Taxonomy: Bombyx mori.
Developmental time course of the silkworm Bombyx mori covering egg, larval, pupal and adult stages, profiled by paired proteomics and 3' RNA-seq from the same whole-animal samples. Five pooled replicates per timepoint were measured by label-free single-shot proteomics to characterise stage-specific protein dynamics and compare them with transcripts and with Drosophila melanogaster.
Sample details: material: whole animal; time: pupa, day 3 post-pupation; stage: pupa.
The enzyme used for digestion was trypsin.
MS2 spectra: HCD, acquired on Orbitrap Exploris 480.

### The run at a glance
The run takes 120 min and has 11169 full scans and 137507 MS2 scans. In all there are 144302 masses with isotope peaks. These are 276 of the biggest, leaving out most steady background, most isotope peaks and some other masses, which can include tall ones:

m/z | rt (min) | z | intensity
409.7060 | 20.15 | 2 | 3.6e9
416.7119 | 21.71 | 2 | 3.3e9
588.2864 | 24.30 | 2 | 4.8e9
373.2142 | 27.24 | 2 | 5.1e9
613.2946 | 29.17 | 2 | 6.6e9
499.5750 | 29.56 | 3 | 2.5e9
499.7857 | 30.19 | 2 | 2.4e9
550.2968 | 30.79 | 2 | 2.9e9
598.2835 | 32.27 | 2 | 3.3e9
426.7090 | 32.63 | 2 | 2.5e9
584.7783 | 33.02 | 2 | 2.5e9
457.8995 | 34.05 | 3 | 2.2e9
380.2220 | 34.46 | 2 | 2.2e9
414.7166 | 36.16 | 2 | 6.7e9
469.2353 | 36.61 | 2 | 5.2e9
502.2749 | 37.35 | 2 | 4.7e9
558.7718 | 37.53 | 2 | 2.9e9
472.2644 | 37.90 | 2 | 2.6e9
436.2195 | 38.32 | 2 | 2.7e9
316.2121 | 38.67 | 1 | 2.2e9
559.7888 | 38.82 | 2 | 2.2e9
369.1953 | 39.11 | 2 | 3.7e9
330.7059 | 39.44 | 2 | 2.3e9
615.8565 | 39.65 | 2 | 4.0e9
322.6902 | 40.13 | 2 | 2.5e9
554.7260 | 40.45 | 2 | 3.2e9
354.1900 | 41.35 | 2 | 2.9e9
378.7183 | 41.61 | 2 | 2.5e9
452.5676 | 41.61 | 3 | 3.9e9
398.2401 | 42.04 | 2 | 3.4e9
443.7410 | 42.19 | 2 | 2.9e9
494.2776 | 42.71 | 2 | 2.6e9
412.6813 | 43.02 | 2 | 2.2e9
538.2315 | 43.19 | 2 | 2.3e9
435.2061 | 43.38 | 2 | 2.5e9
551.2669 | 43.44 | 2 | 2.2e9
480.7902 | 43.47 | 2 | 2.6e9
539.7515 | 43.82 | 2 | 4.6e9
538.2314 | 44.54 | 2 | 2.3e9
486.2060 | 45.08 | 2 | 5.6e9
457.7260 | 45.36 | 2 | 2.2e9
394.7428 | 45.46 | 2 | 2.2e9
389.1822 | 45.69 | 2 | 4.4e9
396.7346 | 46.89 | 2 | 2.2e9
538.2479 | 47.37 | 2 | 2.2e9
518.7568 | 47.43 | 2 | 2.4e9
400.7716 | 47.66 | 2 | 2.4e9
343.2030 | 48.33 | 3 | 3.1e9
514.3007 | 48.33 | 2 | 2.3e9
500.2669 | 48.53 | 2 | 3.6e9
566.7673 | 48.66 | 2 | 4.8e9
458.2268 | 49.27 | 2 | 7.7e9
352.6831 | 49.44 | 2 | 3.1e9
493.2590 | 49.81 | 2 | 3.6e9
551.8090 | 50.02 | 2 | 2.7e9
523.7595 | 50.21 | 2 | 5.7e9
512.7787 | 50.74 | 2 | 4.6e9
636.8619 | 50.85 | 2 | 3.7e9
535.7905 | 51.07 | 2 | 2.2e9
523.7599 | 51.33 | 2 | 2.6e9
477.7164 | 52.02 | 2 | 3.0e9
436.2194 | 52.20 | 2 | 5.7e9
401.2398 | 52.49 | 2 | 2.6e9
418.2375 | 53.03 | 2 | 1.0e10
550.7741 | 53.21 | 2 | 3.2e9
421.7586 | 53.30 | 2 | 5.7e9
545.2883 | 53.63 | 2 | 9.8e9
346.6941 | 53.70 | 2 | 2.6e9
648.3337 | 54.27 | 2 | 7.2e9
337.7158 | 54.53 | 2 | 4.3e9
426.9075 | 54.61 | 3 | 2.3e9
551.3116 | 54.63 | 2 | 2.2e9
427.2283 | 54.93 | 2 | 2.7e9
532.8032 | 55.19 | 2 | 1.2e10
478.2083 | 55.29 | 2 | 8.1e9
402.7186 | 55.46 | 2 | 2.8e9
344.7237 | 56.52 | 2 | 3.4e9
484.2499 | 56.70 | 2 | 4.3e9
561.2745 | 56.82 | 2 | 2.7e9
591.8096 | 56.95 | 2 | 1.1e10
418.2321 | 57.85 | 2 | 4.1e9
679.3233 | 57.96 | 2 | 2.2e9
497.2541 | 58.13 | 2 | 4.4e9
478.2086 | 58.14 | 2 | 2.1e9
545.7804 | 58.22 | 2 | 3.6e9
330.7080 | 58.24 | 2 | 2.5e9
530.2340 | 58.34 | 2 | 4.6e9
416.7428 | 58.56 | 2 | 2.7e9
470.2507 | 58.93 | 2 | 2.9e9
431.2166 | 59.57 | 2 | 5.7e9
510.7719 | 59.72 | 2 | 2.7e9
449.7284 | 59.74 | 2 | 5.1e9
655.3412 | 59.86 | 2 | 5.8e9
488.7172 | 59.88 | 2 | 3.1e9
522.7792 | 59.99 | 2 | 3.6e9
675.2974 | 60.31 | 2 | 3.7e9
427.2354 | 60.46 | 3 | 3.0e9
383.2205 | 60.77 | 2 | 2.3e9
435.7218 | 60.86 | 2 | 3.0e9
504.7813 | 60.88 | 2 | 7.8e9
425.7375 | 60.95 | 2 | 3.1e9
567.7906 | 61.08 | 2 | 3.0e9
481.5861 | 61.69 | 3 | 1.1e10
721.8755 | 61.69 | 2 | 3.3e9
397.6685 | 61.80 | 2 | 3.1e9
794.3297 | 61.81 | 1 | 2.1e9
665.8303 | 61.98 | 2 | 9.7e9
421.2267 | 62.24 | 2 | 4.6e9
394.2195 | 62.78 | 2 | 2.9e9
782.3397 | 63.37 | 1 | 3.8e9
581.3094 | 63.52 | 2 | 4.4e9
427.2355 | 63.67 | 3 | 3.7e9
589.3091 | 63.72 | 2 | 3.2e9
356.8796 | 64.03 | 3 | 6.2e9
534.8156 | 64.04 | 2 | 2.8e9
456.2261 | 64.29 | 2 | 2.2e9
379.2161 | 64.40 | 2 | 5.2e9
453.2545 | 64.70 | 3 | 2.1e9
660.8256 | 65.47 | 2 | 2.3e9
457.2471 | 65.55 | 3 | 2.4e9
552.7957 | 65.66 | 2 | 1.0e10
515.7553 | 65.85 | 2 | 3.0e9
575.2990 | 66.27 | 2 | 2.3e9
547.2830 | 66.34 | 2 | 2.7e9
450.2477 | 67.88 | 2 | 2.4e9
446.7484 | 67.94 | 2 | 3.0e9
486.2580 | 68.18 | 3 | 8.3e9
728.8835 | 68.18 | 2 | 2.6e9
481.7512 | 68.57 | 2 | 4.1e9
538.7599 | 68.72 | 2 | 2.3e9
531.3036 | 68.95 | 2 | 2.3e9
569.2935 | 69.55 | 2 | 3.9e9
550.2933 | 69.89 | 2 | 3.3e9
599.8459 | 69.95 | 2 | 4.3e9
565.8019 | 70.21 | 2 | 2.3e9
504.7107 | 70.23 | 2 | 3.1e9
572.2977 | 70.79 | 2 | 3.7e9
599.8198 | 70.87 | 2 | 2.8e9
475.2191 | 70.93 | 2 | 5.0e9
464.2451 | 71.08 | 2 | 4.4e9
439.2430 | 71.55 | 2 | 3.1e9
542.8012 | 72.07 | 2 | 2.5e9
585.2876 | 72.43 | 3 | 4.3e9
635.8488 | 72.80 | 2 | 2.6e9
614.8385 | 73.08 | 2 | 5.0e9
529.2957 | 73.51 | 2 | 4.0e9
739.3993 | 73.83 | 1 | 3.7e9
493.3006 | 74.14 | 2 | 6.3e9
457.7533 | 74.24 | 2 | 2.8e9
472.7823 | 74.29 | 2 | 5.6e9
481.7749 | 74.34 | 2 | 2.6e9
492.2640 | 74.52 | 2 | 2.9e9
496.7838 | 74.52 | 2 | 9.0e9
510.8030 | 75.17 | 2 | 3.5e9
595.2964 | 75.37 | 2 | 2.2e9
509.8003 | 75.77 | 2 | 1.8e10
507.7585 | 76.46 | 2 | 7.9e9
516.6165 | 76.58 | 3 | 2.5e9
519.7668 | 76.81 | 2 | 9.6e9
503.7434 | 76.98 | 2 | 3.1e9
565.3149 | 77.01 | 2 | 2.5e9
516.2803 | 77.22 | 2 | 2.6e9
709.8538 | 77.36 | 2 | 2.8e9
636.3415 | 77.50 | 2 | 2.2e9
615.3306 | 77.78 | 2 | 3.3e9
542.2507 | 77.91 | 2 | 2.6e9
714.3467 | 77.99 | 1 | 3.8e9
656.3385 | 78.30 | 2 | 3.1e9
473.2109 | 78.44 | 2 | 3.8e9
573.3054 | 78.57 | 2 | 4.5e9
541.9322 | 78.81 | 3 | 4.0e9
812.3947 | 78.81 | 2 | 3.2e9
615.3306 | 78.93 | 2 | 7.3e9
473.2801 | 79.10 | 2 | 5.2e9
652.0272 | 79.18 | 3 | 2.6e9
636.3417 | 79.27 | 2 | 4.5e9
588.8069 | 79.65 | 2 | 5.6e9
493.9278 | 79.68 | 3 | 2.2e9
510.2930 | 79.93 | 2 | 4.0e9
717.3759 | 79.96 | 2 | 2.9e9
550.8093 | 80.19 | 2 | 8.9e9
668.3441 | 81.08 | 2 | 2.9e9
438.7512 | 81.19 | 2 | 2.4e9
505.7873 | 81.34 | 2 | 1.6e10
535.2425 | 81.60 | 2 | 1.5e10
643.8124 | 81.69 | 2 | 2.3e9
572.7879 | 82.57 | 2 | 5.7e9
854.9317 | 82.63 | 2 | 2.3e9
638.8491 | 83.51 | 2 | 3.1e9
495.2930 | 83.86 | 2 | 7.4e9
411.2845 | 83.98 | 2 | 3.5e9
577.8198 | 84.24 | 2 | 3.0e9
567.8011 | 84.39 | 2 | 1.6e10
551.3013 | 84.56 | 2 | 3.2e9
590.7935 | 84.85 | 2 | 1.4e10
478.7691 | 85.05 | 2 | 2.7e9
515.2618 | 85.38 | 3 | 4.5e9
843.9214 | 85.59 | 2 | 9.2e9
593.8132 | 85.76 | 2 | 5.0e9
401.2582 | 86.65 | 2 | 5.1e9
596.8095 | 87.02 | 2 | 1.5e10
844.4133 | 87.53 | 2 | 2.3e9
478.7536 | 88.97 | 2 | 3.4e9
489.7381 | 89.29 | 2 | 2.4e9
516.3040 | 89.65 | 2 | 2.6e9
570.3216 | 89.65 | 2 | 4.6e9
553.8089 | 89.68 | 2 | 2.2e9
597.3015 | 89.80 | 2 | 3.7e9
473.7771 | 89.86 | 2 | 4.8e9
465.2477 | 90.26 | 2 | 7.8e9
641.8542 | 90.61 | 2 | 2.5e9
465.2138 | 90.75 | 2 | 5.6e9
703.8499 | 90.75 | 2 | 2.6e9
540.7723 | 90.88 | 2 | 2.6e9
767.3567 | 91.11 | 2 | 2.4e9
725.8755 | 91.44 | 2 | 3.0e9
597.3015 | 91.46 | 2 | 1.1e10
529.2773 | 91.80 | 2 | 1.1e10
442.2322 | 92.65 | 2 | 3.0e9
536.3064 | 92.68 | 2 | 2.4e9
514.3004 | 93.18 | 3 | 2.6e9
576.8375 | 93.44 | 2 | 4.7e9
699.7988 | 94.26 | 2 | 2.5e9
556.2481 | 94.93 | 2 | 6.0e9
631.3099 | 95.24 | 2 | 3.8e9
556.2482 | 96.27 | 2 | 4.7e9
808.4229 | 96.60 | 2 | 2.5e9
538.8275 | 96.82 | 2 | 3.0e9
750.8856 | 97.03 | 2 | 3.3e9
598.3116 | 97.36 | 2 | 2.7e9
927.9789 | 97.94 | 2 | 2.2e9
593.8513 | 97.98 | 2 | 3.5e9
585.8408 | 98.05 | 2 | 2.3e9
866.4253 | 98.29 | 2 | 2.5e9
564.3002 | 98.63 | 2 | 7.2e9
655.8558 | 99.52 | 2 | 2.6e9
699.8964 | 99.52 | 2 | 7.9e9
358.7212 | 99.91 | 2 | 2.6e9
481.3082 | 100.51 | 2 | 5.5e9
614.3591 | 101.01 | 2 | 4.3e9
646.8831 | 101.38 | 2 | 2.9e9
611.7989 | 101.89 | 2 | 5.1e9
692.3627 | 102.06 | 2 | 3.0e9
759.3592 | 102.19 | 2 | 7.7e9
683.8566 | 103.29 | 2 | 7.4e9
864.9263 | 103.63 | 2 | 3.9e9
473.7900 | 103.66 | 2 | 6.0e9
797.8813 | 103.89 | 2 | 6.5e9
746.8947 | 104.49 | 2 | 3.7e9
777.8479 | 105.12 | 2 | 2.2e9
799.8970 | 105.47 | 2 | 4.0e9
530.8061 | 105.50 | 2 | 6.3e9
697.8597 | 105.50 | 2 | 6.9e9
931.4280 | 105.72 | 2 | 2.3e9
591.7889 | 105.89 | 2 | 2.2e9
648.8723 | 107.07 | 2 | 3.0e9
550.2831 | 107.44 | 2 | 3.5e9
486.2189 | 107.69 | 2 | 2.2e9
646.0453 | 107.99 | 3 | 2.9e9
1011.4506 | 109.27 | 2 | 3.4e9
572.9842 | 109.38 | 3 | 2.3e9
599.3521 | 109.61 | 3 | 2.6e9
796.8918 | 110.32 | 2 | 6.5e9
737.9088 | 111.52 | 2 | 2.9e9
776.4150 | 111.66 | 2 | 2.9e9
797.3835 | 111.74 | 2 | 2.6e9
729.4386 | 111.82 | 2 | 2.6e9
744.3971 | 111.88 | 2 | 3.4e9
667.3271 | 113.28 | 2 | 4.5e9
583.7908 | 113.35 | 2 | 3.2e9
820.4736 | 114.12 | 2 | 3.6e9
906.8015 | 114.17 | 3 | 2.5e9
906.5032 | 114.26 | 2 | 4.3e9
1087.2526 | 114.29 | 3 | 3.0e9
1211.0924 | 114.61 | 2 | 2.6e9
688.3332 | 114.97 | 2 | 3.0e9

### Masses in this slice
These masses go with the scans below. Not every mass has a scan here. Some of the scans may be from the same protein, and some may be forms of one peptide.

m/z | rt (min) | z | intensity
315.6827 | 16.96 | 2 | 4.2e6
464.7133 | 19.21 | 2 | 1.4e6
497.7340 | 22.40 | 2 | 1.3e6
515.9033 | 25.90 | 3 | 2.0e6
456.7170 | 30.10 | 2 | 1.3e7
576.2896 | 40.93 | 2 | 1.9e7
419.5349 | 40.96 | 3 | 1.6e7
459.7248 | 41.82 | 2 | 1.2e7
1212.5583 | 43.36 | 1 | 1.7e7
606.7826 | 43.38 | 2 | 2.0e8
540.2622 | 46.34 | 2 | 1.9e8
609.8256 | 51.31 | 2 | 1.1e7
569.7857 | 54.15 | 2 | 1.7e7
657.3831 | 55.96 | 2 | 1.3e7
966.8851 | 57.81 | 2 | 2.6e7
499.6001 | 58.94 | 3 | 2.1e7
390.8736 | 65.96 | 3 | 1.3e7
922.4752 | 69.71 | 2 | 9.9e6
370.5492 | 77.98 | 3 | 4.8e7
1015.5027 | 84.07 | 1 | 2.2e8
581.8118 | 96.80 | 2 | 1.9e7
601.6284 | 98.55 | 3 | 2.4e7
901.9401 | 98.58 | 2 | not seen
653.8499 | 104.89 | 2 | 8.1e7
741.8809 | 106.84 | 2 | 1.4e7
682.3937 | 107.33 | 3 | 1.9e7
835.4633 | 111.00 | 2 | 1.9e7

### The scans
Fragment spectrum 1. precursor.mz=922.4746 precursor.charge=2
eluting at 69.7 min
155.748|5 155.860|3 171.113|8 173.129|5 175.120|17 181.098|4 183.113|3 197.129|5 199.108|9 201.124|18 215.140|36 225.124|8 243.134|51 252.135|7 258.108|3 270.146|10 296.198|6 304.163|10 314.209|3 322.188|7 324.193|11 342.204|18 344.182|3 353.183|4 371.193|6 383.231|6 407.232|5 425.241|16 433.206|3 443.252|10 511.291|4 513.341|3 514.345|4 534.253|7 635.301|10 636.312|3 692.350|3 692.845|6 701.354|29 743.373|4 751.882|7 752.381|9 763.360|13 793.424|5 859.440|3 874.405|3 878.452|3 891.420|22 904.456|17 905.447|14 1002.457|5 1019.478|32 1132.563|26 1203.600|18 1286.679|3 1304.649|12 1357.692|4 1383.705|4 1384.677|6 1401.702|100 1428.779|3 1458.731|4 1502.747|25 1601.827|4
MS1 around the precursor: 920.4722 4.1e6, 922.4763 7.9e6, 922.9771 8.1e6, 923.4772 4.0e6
ID: ELVTPTALQQQTTEER (99%)
From: Oxidation resistance protein 1 (100271726, A0A8R2R4I4)
Matched peaks: int(TP-CO) 171.113; int(VT-CO) 173.129; y1+ 175.120; int(TP-H2O) 181.098; int(VT-H2O) 183.113; int(TP) 199.108; int(VT) 201.124; a2+ 215.140; b2-H2O+ 225.124; b2+ 243.134; int(PTA-H2O) 252.135; int(PTA) 270.146; y2+ 304.163; a3+ 314.209; b3-H2O+ 324.193; b3+ 342.204; int(TPTA) 371.193; int(PTAL) 383.231; b4-H2O+ 425.241; y3+ 433.206; b4+ 443.252; int(PTALQ) 511.291; y4+ 534.253; y5+ 635.301; y12-H2O++ 692.350; y12-NH3++ 692.845; y12++ 701.354; y13++ 751.882; y13++ iso1 752.381; y6+ 763.360; y7+ 891.420; y8-NH3+ 1002.457; y8+ 1019.478; y9+ 1132.563; y10+ 1203.600; y11+ 1304.649; y12-NH3+ 1384.677; y12+ 1401.702; y13+ 1502.747; y14+ 1601.827

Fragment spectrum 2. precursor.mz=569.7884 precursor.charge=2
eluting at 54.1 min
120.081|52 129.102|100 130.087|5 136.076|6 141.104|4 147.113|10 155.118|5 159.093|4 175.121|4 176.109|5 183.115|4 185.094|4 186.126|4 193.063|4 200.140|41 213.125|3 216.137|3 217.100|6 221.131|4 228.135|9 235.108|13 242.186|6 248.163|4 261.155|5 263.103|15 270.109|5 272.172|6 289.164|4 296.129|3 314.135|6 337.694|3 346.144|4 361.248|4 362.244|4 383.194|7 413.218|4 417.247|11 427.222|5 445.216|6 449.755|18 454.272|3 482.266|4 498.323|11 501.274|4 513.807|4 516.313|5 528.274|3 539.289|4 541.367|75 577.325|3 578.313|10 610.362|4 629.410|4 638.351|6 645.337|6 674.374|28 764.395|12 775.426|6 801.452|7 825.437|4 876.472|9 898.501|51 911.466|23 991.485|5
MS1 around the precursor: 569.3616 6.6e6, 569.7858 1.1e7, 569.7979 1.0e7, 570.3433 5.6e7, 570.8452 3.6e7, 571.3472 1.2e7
ID: FDTTPSELTK (99%)
From: Oxidation resistance protein 1 (100271726, A0A8R2R4I4)
Matched peaks: Imm-F 120.081; y1-H2O+ 129.102; y1-NH3+ 130.087; y1+ 147.113; a2+ 235.108; y2+ 248.163; b2+ 263.103; y5++ 289.164; int(PSE) 314.135; y6++ 337.694; b3-H2O+ 346.144; y3+ 361.248; int(PSEL) 427.222; y5+ 577.325; y6+ 674.374; y7+ 775.426; y8+ 876.472; y9+ 991.485
Probably co-isolated: NIFWTDSKK [z=2] - b2+ 228.135; y3+ 362.244; y5+ 578.313; y6+ 764.395; y7+ 911.466

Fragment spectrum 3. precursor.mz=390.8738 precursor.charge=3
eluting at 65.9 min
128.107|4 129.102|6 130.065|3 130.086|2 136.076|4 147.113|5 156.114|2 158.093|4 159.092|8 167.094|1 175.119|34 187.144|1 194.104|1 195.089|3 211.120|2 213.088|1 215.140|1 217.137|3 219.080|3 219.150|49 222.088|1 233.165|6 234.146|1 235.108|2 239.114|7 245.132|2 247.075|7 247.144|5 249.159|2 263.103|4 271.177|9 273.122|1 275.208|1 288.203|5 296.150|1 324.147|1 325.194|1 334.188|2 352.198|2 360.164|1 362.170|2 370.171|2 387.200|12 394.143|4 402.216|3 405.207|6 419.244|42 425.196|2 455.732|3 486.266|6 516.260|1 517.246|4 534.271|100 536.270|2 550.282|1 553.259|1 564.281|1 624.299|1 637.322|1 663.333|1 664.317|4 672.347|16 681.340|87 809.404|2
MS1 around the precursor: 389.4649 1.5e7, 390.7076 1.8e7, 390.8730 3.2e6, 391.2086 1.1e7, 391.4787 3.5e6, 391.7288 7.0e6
ID: FLTHWVPDR (99%)
From: Oxidation resistance protein 1 (100271726, A0A8R2R4I4)
Matched peaks: y1-NH3+ 158.093; Imm-W 159.092; y1+ 175.119; y3++ 194.104; a2+ 233.165; y2-NH3+ 273.122; y3-NH3+ 370.171; y3+ 387.200; y6++ 405.207; y7++ 455.732; y4+ 486.266; y5+ 672.347; y6+ 809.404

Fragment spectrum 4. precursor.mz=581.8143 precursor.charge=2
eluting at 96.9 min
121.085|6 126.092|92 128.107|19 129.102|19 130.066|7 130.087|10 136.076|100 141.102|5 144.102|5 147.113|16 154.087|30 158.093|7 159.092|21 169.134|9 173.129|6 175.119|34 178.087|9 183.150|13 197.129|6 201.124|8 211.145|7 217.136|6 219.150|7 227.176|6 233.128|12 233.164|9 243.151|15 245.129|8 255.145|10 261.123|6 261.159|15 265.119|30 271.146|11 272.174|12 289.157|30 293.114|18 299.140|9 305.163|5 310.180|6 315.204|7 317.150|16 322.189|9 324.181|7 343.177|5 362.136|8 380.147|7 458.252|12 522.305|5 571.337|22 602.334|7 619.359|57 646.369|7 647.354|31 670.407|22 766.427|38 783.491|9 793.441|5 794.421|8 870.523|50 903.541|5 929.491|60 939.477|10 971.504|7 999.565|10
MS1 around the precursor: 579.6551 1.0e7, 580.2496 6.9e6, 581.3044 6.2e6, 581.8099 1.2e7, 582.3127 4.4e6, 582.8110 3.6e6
ID: YESLVLWPR (90%)
From: Protein-tyrosine sulfotransferase (101739802, A0A8R2LYH5)
Matched peaks: Imm-Y 136.076; y1-NH3+ 158.093; Imm-W 159.092; y1+ 175.119; y2-NH3+ 255.145; a2+ 265.119; y2+ 272.174; b2+ 293.114; b3-H2O+ 362.136; b3+ 380.147; y3+ 458.252; y4+ 571.337; y5+ 670.407; y6+ 783.491; y7+ 870.523; y8+ 999.565

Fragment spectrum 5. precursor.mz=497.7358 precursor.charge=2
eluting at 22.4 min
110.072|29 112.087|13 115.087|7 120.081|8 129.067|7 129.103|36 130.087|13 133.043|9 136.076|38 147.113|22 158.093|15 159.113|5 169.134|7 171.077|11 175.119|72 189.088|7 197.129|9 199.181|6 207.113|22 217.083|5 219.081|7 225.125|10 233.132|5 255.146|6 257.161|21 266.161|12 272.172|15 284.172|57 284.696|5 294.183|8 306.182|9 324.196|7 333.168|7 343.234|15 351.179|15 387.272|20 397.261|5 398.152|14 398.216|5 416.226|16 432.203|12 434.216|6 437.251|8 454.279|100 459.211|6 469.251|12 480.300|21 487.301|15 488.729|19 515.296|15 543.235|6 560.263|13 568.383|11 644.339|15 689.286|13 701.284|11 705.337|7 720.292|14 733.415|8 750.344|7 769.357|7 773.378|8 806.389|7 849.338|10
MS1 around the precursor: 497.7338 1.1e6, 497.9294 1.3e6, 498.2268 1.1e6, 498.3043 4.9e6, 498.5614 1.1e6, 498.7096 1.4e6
ID: TSTSSMQPR (60%); something else (40%)
From: Oxidation resistance protein 1 (100271726, A0A8R2R4I4), if the peptide is right
Matched peaks: Imm-R-NH3 112.087; y1-NH3+ 158.093; b2-H2O+ 171.077; y1+ 175.119; b2+ 189.088; y2-NH3+ 255.146; y2+ 272.172; parent-H2O++ 488.729; y6+ 705.337; y7+ 806.389
Probably co-isolated: RATSVEEC(+57.02)QC(+57.02)PR [z=3] - b4+ 416.226; y3+ 432.203; b5+ 515.296; y4+ 560.263; b6+ 644.339; y5+ 720.292; b7+ 773.378; y6+ 849.338

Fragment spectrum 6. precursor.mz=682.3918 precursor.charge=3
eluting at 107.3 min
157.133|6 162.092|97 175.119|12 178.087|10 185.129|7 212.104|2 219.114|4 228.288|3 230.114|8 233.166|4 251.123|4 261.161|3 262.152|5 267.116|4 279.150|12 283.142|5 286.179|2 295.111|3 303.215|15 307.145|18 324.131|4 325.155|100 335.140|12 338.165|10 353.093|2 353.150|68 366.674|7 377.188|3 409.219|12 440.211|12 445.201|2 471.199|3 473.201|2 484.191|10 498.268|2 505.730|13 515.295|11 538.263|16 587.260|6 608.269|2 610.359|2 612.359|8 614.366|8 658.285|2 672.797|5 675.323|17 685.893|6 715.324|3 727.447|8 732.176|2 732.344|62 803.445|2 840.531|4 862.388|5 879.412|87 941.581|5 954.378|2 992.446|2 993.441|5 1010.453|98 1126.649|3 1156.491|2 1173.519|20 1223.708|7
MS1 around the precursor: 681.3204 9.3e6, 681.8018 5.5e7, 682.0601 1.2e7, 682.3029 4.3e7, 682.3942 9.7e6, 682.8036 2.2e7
ID: LATQFIFPGQTLLVPDKR with an M+1 precursor (90%)
From: Oxidation resistance protein 1 (100271726, A0A8R2R4I4)
Matched peaks: a2+ 157.133; y1+ 175.119; b2+ 185.129; b3+ 286.179; y2+ 303.215; y4-NH3+ 498.268; y4+ 515.295; y11++ 612.359; y5+ 614.366; y12++ 685.893; y6+ 727.447; b7-H2O+ 803.445; y7+ 840.531; y8+ 941.581; y10+ 1126.649; y11+ 1223.708

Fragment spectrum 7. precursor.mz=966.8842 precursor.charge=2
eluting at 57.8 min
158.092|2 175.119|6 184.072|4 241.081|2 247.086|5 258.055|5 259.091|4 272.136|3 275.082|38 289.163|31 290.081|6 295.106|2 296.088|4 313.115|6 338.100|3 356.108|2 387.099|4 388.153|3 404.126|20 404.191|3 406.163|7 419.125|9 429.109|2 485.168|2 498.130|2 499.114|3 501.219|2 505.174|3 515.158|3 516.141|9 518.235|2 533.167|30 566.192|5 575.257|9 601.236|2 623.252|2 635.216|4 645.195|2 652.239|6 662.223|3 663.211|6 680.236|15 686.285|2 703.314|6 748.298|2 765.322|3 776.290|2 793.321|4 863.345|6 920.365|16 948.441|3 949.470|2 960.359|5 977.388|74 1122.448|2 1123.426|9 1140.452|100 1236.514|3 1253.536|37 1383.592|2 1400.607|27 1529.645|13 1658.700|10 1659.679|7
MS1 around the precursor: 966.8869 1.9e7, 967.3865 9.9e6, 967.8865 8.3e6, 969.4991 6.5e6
ID: NC(+57.02)EEFIYGGC(+57.02)QGNDNR (99%)
From: Chymotrypsin inhibitor SCI-III (P07481)
Matched peaks: y1-NH3+ 158.092; y1+ 175.119; int(EE-H2O) 241.081; a2+ 247.086; b2-NH3+ 258.055; int(EE) 259.091; y2-NH3+ 272.136; b2+ 275.082; y2+ 289.163; int(C(+57.02)E) 290.081; b3-NH3+ 387.099; int(EEF-H2O) 388.153; b3+ 404.126; y3+ 404.191; int(EEF) 406.163; int(C(+57.02)EE) 419.125; a4+ 505.174; b4-H2O+ 515.158; b4-NH3+ 516.141; y4+ 518.235; b4+ 533.167; int(C(+57.02)EEF) 566.192; y5+ 575.257; a5+ 652.239; b5-H2O+ 662.223; b5-NH3+ 663.211; b5+ 680.236; y6-NH3+ 686.285; y6+ 703.314; y13++ 765.322; b6-NH3+ 776.290; b6+ 793.321; y7+ 863.345; y8+ 920.365; y9-NH3+ 960.359; y9+ 977.388; y10-H2O+ 1122.448; y10-NH3+ 1123.426; y10+ 1140.452; y11-NH3+ 1236.514; y11+ 1253.536; y12+ 1400.607; y13+ 1529.645; y14+ 1658.700

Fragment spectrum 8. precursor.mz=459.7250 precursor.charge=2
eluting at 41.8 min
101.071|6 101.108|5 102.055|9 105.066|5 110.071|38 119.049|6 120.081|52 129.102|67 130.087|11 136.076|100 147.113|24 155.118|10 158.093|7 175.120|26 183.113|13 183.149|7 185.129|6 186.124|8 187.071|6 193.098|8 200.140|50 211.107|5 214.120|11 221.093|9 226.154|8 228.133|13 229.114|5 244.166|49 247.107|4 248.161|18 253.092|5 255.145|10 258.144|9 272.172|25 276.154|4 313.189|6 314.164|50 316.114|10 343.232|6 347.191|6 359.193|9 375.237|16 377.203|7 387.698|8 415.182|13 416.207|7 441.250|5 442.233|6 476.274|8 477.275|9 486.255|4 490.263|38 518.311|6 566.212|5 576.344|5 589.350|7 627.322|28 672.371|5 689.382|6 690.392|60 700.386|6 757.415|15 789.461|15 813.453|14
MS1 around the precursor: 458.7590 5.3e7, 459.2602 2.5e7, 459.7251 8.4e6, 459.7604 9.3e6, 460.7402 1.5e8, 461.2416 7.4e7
ID: SGFHDSIR (99%)
From: Eukaryotic translation initiation factor 3 subunit K (Q1HPS4)
Matched peaks: Imm-H 110.071; Imm-F 120.081; y1-NH3+ 158.093; y1+ 175.120; y5++ 314.164; y3+ 375.237; y6++ 387.698; y7++ 416.207; y4+ 490.263; y5+ 627.322

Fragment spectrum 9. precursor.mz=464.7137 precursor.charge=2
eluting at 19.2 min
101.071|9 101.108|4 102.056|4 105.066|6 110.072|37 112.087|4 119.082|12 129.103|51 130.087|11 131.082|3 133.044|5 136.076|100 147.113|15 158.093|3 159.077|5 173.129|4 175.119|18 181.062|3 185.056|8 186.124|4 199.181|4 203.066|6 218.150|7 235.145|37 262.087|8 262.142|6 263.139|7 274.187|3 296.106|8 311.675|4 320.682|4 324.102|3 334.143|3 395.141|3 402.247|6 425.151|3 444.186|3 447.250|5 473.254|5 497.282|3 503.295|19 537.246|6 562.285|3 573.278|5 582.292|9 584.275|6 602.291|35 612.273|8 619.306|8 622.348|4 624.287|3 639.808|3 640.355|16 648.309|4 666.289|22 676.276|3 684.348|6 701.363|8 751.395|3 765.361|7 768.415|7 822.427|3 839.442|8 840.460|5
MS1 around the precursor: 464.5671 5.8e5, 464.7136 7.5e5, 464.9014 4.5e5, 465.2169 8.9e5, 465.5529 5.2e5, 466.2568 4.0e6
ID: YVEM(+15.99)QSR (95%)
From: Eukaryotic translation initiation factor 3 subunit K (Q1HPS4)
Matched peaks: Imm-Q 101.071; Imm-E 102.056; Imm-R-NH3 112.087; Imm-Y 136.076; y1-NH3+ 158.093; y1+ 175.119; a2+ 235.145; b2+ 263.139; y4+ 537.246; y5-CH4SO+ 602.291; y5+ 666.289; y6-CH4SO+ 701.363; y6+ 765.361
Probably co-isolated: KTC(+57.02)YAQHTQVR [z=3] - y2+ 274.187; y3+ 402.247; y4+ 503.295; y5+ 640.355; y6+ 768.415

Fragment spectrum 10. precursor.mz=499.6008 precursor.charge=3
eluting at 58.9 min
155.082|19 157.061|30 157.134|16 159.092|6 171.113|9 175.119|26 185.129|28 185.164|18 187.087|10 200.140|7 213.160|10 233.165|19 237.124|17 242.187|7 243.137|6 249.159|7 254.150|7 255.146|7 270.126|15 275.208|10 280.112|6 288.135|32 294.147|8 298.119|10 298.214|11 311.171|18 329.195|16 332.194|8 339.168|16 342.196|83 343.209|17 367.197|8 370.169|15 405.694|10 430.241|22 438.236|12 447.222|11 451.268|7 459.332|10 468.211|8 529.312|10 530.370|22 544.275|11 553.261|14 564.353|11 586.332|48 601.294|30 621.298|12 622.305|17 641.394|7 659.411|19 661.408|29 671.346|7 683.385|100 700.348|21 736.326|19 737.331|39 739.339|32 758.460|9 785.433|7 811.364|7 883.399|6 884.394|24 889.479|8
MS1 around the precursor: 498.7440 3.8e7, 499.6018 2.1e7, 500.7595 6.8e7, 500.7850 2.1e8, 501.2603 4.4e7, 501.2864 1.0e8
ID: PARPSDDPPLYLR (90%)
From: Oxidation resistance protein 1 (100271726, A0A8R2R4I4)
Matched peaks: y1+ 175.119; b5++ 255.146; b7++ 370.169; y3+ 451.268; y4+ 564.353; y5+ 661.408; b7+ 739.339; y6+ 758.460

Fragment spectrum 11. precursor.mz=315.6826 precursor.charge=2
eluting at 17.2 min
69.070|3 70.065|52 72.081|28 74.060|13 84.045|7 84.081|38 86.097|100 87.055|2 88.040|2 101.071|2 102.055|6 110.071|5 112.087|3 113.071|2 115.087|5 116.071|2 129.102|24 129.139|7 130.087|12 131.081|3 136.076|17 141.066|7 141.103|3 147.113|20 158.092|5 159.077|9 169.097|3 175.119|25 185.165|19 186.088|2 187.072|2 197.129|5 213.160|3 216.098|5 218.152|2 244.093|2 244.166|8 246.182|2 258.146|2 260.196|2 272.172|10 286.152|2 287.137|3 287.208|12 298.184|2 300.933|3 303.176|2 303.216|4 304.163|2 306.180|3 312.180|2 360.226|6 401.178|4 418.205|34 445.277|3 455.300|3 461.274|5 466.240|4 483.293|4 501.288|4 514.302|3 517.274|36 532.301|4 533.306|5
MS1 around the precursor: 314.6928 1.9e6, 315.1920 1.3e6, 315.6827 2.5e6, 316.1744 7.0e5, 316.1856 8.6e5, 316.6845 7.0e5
ID: not identified

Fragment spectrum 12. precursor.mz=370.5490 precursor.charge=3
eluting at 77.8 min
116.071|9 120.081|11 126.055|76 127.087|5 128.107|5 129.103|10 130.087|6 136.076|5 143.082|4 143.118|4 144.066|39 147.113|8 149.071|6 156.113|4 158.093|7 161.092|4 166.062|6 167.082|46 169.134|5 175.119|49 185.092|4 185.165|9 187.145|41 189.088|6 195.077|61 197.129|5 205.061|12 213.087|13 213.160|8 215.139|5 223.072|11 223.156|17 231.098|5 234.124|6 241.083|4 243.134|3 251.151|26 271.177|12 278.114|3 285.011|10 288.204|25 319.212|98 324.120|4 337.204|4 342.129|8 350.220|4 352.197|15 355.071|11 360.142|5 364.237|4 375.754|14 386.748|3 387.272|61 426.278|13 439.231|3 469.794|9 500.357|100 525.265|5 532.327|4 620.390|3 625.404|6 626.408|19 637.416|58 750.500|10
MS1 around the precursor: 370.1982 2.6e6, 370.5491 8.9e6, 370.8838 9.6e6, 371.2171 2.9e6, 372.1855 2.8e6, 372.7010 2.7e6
ID: no peptide assigned

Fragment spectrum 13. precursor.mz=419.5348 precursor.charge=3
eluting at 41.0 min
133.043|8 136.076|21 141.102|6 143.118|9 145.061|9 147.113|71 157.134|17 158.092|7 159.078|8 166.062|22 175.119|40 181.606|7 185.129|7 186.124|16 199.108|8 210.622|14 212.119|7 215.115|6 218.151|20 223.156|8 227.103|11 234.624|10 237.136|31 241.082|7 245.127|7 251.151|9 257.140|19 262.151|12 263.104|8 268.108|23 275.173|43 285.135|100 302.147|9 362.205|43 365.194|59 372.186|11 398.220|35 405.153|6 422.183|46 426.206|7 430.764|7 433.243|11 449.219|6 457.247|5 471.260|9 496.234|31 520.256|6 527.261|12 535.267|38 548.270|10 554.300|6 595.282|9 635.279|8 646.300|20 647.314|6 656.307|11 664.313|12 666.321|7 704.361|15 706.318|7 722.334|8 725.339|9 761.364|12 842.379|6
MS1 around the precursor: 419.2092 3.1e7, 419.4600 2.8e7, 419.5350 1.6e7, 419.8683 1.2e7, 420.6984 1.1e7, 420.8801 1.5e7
ID: VHQMPELC(+57.02)SR (99%)
From: Eukaryotic translation initiation factor 3 subunit K (Q1HPS4)
Matched peaks: Imm-C(cam) 133.043; y1-NH3+ 158.092; y1+ 175.119; b2+ 237.136; y2-NH3+ 245.127; y2+ 262.151; b3+ 365.194; y3-NH3+ 405.153; y3+ 422.183; b4+ 496.234; y4+ 535.267; y5-H2O+ 646.300; y5+ 664.313; b6+ 722.334; y6+ 761.364
Probably co-isolated: FHIEEEGKGVDASGAK [z=4] - y1+ 147.113; y2+ 218.151; y3+ 275.173; b2+ 285.135; y4+ 362.205; b3+ 398.220; y5+ 433.243; b4+ 527.261; y6+ 548.270; b5+ 656.307; y8+ 704.361

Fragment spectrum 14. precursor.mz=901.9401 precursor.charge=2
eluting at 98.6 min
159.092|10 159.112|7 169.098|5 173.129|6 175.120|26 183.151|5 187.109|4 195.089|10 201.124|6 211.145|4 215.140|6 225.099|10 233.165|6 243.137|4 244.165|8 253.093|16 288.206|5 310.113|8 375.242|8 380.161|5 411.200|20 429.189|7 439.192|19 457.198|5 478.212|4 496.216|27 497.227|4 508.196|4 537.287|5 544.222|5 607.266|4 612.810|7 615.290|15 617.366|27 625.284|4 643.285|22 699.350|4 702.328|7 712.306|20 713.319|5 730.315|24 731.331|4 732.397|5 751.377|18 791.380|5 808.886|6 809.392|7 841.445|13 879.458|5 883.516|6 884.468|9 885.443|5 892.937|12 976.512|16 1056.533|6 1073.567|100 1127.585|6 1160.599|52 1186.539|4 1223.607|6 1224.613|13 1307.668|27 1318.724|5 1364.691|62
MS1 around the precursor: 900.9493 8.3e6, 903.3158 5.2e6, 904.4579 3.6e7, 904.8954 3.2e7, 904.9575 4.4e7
ID: SVDHGFSPPFDLESLR (99%)
From: Oxidation resistance protein 1 (100271726, A0A8R2R4I4)
Matched peaks: a2+ 159.112; b2-H2O+ 169.098; int(SL-CO) 173.129; y1+ 175.120; b2+ 187.109; int(HG) 195.089; int(SL) 201.124; int(LE-CO) 215.140; int(DH-CO) 225.099; int(LE) 243.137; int(DH) 253.093; y2+ 288.206; y3+ 375.242; a4+ 411.200; int(HGFS) 429.189; b4+ 439.192; b5-H2O+ 478.212; b5+ 496.216; y9++ 537.287; a6+ 615.290; y5+ 617.366; b6+ 643.285; a7+ 702.328; b7-H2O+ 712.306; b7+ 730.315; y6+ 732.397; y13++ 751.377; y14++ 808.886; y14++ iso1 809.392; y7+ 879.458; parent-H2O++ 892.937; y8+ 976.512; y9-NH3+ 1056.533; y9+ 1073.567; y10+ 1160.599; y11+ 1307.668; y12+ 1364.691

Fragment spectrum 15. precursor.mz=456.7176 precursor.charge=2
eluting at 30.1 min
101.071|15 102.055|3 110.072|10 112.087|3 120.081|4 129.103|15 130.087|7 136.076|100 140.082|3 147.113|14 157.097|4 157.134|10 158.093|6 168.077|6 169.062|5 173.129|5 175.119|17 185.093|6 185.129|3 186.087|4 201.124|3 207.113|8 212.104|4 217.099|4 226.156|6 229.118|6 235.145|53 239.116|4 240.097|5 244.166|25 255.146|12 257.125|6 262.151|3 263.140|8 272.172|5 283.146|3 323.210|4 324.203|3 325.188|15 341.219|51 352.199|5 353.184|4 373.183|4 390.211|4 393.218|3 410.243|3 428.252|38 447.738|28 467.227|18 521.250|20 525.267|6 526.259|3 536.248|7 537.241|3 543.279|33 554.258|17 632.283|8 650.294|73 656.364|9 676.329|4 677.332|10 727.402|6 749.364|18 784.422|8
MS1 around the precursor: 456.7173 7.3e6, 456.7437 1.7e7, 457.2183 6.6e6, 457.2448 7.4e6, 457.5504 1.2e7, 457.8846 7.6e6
Relative to scan 9, the neutral mass is about 15.99 Da lighter. Recurring here: scan 9's b2+ and y1+. Shifted by that mass: scan 9's y4+ to 521.250, y5+ to 650.294, y6+ to 749.364.
ID: YVEMQSR (99%)
From: Eukaryotic translation initiation factor 3 subunit K (Q1HPS4)
Matched peaks: Imm-Q 101.071; Imm-E 102.055; Imm-R-NH3 112.087; Imm-Y 136.076; y1-NH3+ 158.093; y1+ 175.119; a2+ 235.145; y2+ 262.151; b2+ 263.140; y3-NH3+ 373.183; y3+ 390.211; y4+ 521.250; y5-H2O+ 632.283; y5+ 650.294; y6+ 749.364
Probably co-isolated: QGAIDSPPK [z=2] - y1+ 147.113; b2+ 186.087; y2+ 244.166; b3+ 257.125; y3+ 341.219; y4+ 428.252; y5+ 543.279; y6+ 656.364; y7+ 727.402; y8+ 784.422

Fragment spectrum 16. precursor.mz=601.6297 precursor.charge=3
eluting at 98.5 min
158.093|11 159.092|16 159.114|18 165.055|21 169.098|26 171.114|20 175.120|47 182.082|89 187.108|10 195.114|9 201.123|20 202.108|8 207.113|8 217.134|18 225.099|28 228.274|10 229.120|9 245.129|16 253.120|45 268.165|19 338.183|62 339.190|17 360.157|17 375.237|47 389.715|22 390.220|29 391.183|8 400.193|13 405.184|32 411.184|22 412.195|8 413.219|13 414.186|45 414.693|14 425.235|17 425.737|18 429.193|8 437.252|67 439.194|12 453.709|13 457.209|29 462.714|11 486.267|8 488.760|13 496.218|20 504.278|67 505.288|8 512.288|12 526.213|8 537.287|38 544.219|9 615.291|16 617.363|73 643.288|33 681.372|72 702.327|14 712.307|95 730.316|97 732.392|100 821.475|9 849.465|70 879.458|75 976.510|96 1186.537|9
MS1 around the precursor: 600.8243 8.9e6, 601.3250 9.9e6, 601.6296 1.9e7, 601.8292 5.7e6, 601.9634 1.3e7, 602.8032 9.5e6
The same neutral mass as scan 14, in a different charge state and at about the same time. The peaks in common include that scan's b7+, y1+, y3+, y5+, y6+, y7+, y8+ and y9++.
ID: SVDHGFSPPFDLESLR (99%)
From: Oxidation resistance protein 1 (100271726, A0A8R2R4I4)
Matched peaks: y1-NH3+ 158.093; a2+ 159.114; b2-H2O+ 169.098; y1+ 175.120; b2+ 187.108; int(PP) 195.114; int(SL) 201.123; int(PF-CO) 217.134; int(DL) 229.120; int(PF) 245.129; int(PFD) 360.157; y3+ 375.237; b8-H2O++ 405.184; b8++ 414.186; b4+ 439.194; b9-H2O++ 453.709; int(PPFD) 457.209; b9++ 462.714; y4-H2O+ 486.267; y8++ 488.760; b5+ 496.218; y4+ 504.278; y9++ 537.287; a6+ 615.291; y5+ 617.363; b6+ 643.288; a7+ 702.327; b7-H2O+ 712.307; b7+ 730.316; y6+ 732.392; y7+ 879.458; y8+ 976.510

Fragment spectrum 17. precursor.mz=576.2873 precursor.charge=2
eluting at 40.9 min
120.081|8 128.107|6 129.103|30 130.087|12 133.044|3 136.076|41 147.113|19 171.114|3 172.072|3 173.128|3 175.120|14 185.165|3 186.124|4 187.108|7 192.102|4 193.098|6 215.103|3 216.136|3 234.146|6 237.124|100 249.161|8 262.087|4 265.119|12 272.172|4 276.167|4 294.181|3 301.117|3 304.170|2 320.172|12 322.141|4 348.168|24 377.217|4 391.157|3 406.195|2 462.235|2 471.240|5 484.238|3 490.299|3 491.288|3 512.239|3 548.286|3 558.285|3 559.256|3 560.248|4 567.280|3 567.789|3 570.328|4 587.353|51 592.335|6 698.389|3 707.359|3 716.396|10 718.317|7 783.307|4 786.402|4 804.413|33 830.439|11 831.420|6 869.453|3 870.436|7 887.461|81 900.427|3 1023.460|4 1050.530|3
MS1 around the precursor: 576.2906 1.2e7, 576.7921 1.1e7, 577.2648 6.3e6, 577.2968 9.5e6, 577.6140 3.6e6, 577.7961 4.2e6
ID: TYGNEPLTTR (99%)
From: Oxidation resistance protein 1 (100271726, A0A8R2R4I4)
Matched peaks: Imm-Y 136.076; int(GN) 172.072; y1+ 175.120; a2+ 237.124; b2+ 265.119; y2+ 276.167; y5++ 294.181; int(GNE) 301.117; b3+ 322.141; y3+ 377.217; y4+ 490.299; parent-H2O++ 567.280; y5-NH3+ 570.328; y5+ 587.353; y6-H2O+ 698.389; y6+ 716.396; y7+ 830.439; y8-H2O+ 869.453; y8-NH3+ 870.436; y8+ 887.461; y9+ 1050.530

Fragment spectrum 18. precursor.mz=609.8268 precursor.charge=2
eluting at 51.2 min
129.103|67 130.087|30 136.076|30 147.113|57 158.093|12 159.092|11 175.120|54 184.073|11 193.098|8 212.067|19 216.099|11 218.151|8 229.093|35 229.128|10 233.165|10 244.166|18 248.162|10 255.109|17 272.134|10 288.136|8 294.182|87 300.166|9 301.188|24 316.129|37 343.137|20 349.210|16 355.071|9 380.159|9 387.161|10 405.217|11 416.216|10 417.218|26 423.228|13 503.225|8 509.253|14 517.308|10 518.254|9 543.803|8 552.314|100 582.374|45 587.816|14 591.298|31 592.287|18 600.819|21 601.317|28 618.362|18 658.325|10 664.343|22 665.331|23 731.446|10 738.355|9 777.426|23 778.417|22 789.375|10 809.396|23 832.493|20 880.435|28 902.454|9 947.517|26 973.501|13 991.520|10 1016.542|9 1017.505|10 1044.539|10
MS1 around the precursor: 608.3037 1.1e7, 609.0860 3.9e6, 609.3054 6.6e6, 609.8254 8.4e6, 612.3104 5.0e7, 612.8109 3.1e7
ID: DRDTLTSLAAR (99%)
From: Oxidation resistance protein 1 (100271726, A0A8R2R4I4)
Matched peaks: y1-NH3+ 158.093; y1+ 175.120; y2-NH3+ 229.128; b2-NH3+ 255.109; b2+ 272.134; y3-NH3+ 300.166; b3+ 387.161; y5+ 517.308; y10-NH3++ 543.803; y10++ 552.314; parent-H2O++ 600.819; parent-NH3++ 601.317; y6+ 618.362; y7+ 731.446; b7+ 789.375; y8+ 832.493; b8+ 902.454; y9+ 947.517; b9+ 973.501; a10+ 1016.542; b10+ 1044.539

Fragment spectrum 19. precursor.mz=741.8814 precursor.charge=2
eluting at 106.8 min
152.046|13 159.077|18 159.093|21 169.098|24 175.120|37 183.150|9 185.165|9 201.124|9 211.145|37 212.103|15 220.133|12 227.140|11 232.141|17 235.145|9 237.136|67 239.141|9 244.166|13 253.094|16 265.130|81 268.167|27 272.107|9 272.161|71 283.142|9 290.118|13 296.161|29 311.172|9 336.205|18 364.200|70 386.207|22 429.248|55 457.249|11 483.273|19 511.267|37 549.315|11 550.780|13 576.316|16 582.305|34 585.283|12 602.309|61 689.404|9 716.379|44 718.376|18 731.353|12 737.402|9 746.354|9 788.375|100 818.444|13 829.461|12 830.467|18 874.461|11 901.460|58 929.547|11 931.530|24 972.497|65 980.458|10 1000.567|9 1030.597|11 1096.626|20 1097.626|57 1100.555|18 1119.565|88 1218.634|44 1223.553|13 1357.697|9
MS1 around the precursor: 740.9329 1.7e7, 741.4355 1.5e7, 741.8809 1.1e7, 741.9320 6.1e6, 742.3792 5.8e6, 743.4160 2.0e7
ID: MGTYVLELFPNAK (90%)
From: Protein-tyrosine sulfotransferase (101739802, A0A8R2LYH5)
Matched peaks: y2-NH3+ 201.124; b3-H2O+ 272.107; b3+ 290.118; y4+ 429.248; y5+ 576.316; y6+ 689.404; y7+ 818.444; y8+ 931.530; y9+ 1030.597

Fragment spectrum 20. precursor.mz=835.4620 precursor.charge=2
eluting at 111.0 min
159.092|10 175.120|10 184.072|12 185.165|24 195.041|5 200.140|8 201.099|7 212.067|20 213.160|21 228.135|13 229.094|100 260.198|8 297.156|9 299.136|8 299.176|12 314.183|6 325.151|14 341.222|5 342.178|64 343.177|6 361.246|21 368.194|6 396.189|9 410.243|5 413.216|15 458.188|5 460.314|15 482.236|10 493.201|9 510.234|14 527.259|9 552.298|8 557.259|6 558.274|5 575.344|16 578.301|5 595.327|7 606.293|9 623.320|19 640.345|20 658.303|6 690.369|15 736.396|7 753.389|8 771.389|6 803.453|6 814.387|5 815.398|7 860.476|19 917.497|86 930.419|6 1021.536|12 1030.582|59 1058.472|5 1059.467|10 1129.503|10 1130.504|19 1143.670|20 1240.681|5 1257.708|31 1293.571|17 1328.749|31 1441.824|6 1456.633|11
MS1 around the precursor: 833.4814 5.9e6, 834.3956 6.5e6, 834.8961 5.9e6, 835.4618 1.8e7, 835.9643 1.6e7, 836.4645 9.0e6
ID: NNLANLLGGIDDVTLK (99%)
From: Eukaryotic translation initiation factor 3 subunit K (Q1HPS4)
Matched peaks: int(NL-CO) 200.140; a2+ 201.099; b2-NH3+ 212.067; int(NL) 228.135; b2+ 229.094; y2+ 260.198; a3+ 314.183; b3-NH3+ 325.151; int(NLL) 341.222; b3+ 342.178; y3+ 361.246; b4-NH3+ 396.189; b4+ 413.216; y4+ 460.314; b5-NH3+ 510.234; b5+ 527.259; y5+ 575.344; b6-NH3+ 623.320; b6+ 640.345; y6+ 690.369; b7-NH3+ 736.396; y7+ 803.453; y8+ 860.476; y9+ 917.497; y10+ 1030.582; y11+ 1143.670; y12-NH3+ 1240.681; y12+ 1257.708; y13+ 1328.749; y14+ 1441.824

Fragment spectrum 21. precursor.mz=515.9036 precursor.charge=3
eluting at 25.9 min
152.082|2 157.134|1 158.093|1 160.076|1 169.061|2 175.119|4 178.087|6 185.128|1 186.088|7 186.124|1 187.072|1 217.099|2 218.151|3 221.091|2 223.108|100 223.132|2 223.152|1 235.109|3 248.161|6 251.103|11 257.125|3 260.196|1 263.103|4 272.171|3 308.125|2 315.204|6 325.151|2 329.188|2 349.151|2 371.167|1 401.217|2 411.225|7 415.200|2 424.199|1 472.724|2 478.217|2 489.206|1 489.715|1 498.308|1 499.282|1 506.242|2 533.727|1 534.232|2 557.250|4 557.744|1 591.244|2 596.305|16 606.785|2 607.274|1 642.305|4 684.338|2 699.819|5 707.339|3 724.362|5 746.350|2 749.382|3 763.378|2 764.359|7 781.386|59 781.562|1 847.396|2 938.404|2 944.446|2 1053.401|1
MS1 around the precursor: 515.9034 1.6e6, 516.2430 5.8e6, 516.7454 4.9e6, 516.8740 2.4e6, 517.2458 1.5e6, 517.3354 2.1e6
ID: FDAVHRDEDDQAK (85%); something else (15%)
From: Oxidation resistance protein 1 (100271726, A0A8R2R4I4)
Matched peaks: y2+ 218.151; a2+ 235.109; b2+ 263.103; b4-H2O+ 415.200; b9-H2O++ 534.232; y9++ 557.250; y10++ 606.785; y11++ 642.305; y12++ 699.819
Probably co-isolated: SYGQGQYTK [z=2] - y2+ 248.161; b2+ 251.103; b3+ 308.125; y3+ 411.225; y5+ 596.305; y6+ 724.362; y7+ 781.386; y8+ 944.446

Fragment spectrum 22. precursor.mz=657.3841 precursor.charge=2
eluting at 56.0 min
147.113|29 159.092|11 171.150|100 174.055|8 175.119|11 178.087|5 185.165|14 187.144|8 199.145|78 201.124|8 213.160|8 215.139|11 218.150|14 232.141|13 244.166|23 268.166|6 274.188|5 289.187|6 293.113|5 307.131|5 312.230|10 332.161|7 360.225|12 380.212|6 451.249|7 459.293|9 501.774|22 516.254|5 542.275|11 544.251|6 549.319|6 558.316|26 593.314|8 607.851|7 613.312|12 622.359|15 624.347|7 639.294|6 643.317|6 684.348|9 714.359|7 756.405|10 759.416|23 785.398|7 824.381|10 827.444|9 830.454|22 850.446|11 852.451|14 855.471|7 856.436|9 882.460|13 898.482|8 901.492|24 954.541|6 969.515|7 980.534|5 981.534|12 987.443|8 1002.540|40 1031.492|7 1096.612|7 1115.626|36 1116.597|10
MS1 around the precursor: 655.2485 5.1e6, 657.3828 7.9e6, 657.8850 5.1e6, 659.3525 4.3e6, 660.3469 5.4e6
ID: not identified

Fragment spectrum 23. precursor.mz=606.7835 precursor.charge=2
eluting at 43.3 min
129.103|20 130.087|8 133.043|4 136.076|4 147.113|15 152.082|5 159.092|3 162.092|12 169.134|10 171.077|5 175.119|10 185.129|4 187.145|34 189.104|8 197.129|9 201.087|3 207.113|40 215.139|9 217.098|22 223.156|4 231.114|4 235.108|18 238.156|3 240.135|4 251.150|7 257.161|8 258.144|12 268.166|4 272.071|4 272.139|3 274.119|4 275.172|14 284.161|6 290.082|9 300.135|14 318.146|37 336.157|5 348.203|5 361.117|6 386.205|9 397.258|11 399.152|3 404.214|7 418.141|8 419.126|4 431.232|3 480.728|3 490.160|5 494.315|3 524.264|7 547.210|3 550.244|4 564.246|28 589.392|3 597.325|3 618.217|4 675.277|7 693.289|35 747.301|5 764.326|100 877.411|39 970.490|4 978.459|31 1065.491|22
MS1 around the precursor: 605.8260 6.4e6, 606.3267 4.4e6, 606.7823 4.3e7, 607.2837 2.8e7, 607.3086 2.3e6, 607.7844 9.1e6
ID: FSTLAEC(+57.02)EQK (99%)
From: Chymotrypsin inhibitor SCI-III (P07481)
Matched peaks: y1-H2O+ 129.103; y1-NH3+ 130.087; Imm-C(cam) 133.043; y1+ 147.113; int(LA) 185.129; int(TL-CO) 187.145; int(TL-H2O) 197.129; int(AE) 201.087; a2+ 207.113; int(TL) 215.139; b2-H2O+ 217.098; b2+ 235.108; y2-H2O+ 257.161; y2-NH3+ 258.144; int(EC(+57.02)-H2O) 272.071; y2+ 275.172; int(EC(+57.02)) 290.082; b3-H2O+ 318.146; b3+ 336.157; int(AEC(+57.02)) 361.117; y3-H2O+ 386.205; y3+ 404.214; int(C(+57.02)EQ) 418.141; int(EC(+57.02)E) 419.126; b4-H2O+ 431.232; y8-H2O++ 480.728; int(AEC(+57.02)E) 490.160; y4+ 564.246; y5-H2O+ 675.277; y5+ 693.289; y6-NH3+ 747.301; y6+ 764.326; y7+ 877.411; y8+ 978.459; y9+ 1065.491

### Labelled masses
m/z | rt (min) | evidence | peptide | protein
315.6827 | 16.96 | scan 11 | no label | -
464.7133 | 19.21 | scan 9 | YVEM(+15.99)QSR | Eukaryotic translation initiation factor 3 subunit K (Q1HPS4)
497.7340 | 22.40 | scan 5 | TSTSSMQPR (uncertain) | Oxidation resistance protein 1 (A0A8R2R4I4), if the peptide is right
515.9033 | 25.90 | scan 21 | FDAVHRDEDDQAK | Oxidation resistance protein 1 (A0A8R2R4I4)
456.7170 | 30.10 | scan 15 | YVEMQSR | Eukaryotic translation initiation factor 3 subunit K (Q1HPS4)
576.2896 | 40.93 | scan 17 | TYGNEPLTTR | Oxidation resistance protein 1 (A0A8R2R4I4)
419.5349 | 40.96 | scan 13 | VHQMPELC(+57.02)SR | Eukaryotic translation initiation factor 3 subunit K (Q1HPS4)
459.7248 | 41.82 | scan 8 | SGFHDSIR | Eukaryotic translation initiation factor 3 subunit K (Q1HPS4)
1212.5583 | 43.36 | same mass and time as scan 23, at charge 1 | FSTLAEC(+57.02)EQK | Chymotrypsin inhibitor SCI-III (P07481)
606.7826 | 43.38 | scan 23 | FSTLAEC(+57.02)EQK | Chymotrypsin inhibitor SCI-III (P07481)
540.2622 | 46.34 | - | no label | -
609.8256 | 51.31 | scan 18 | DRDTLTSLAAR | Oxidation resistance protein 1 (A0A8R2R4I4)
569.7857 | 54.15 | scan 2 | FDTTPSELTK | Oxidation resistance protein 1 (A0A8R2R4I4)
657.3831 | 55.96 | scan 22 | no label | -
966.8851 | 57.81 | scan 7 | NC(+57.02)EEFIYGGC(+57.02)QGNDNR | Chymotrypsin inhibitor SCI-III (P07481)
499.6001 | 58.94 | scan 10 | PARPSDDPPLYLR | Oxidation resistance protein 1 (A0A8R2R4I4)
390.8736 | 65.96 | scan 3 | FLTHWVPDR | Oxidation resistance protein 1 (A0A8R2R4I4)
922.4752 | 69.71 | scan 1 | ELVTPTALQQQTTEER | Oxidation resistance protein 1 (A0A8R2R4I4)
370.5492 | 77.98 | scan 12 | no label | -
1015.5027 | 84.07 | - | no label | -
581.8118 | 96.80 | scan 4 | YESLVLWPR | Protein-tyrosine sulfotransferase (A0A8R2LYH5)
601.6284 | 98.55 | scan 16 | SVDHGFSPPFDLESLR | Oxidation resistance protein 1 (A0A8R2R4I4)
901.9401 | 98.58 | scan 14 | SVDHGFSPPFDLESLR | Oxidation resistance protein 1 (A0A8R2R4I4)
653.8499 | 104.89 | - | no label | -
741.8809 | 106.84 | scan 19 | MGTYVLELFPNAK | Protein-tyrosine sulfotransferase (A0A8R2LYH5)
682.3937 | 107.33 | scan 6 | LATQFIFPGQTLLVPDKR with an M+1 precursor | Oxidation resistance protein 1 (A0A8R2R4I4)
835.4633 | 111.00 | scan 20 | NNLANLLGGIDDVTLK | Eukaryotic translation initiation factor 3 subunit K (Q1HPS4)

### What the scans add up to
- Scans 1, 2, 3, 6, 10, 14, 16, 17, 18 and 21: 9 peptides of Oxidation resistance protein 1 (100271726, A0A8R2R4I4). These scans cover residues 210-225, 232-244, 261-281, 285-302, 496-511, 851-863, 907-915 and 1210-1219 of its 1233 residues. Scan 5 may belong here too.
- Scans 4 and 19: 2 peptides of Protein-tyrosine sulfotransferase (101739802, A0A8R2LYH5). These scans cover residues 139-151 and 212-220 of its 319 residues.
- Scans 7 and 23: 2 peptides of Chymotrypsin inhibitor SCI-III (P07481). These scans cover residues 35-60 of its 63 residues.
- Scans 8, 9, 13, 15 and 20: 4 peptides of Eukaryotic translation initiation factor 3 subunit K (Q1HPS4). These scans cover residues 34-40, 123-132, 134-141 and 158-173 of its 218 residues.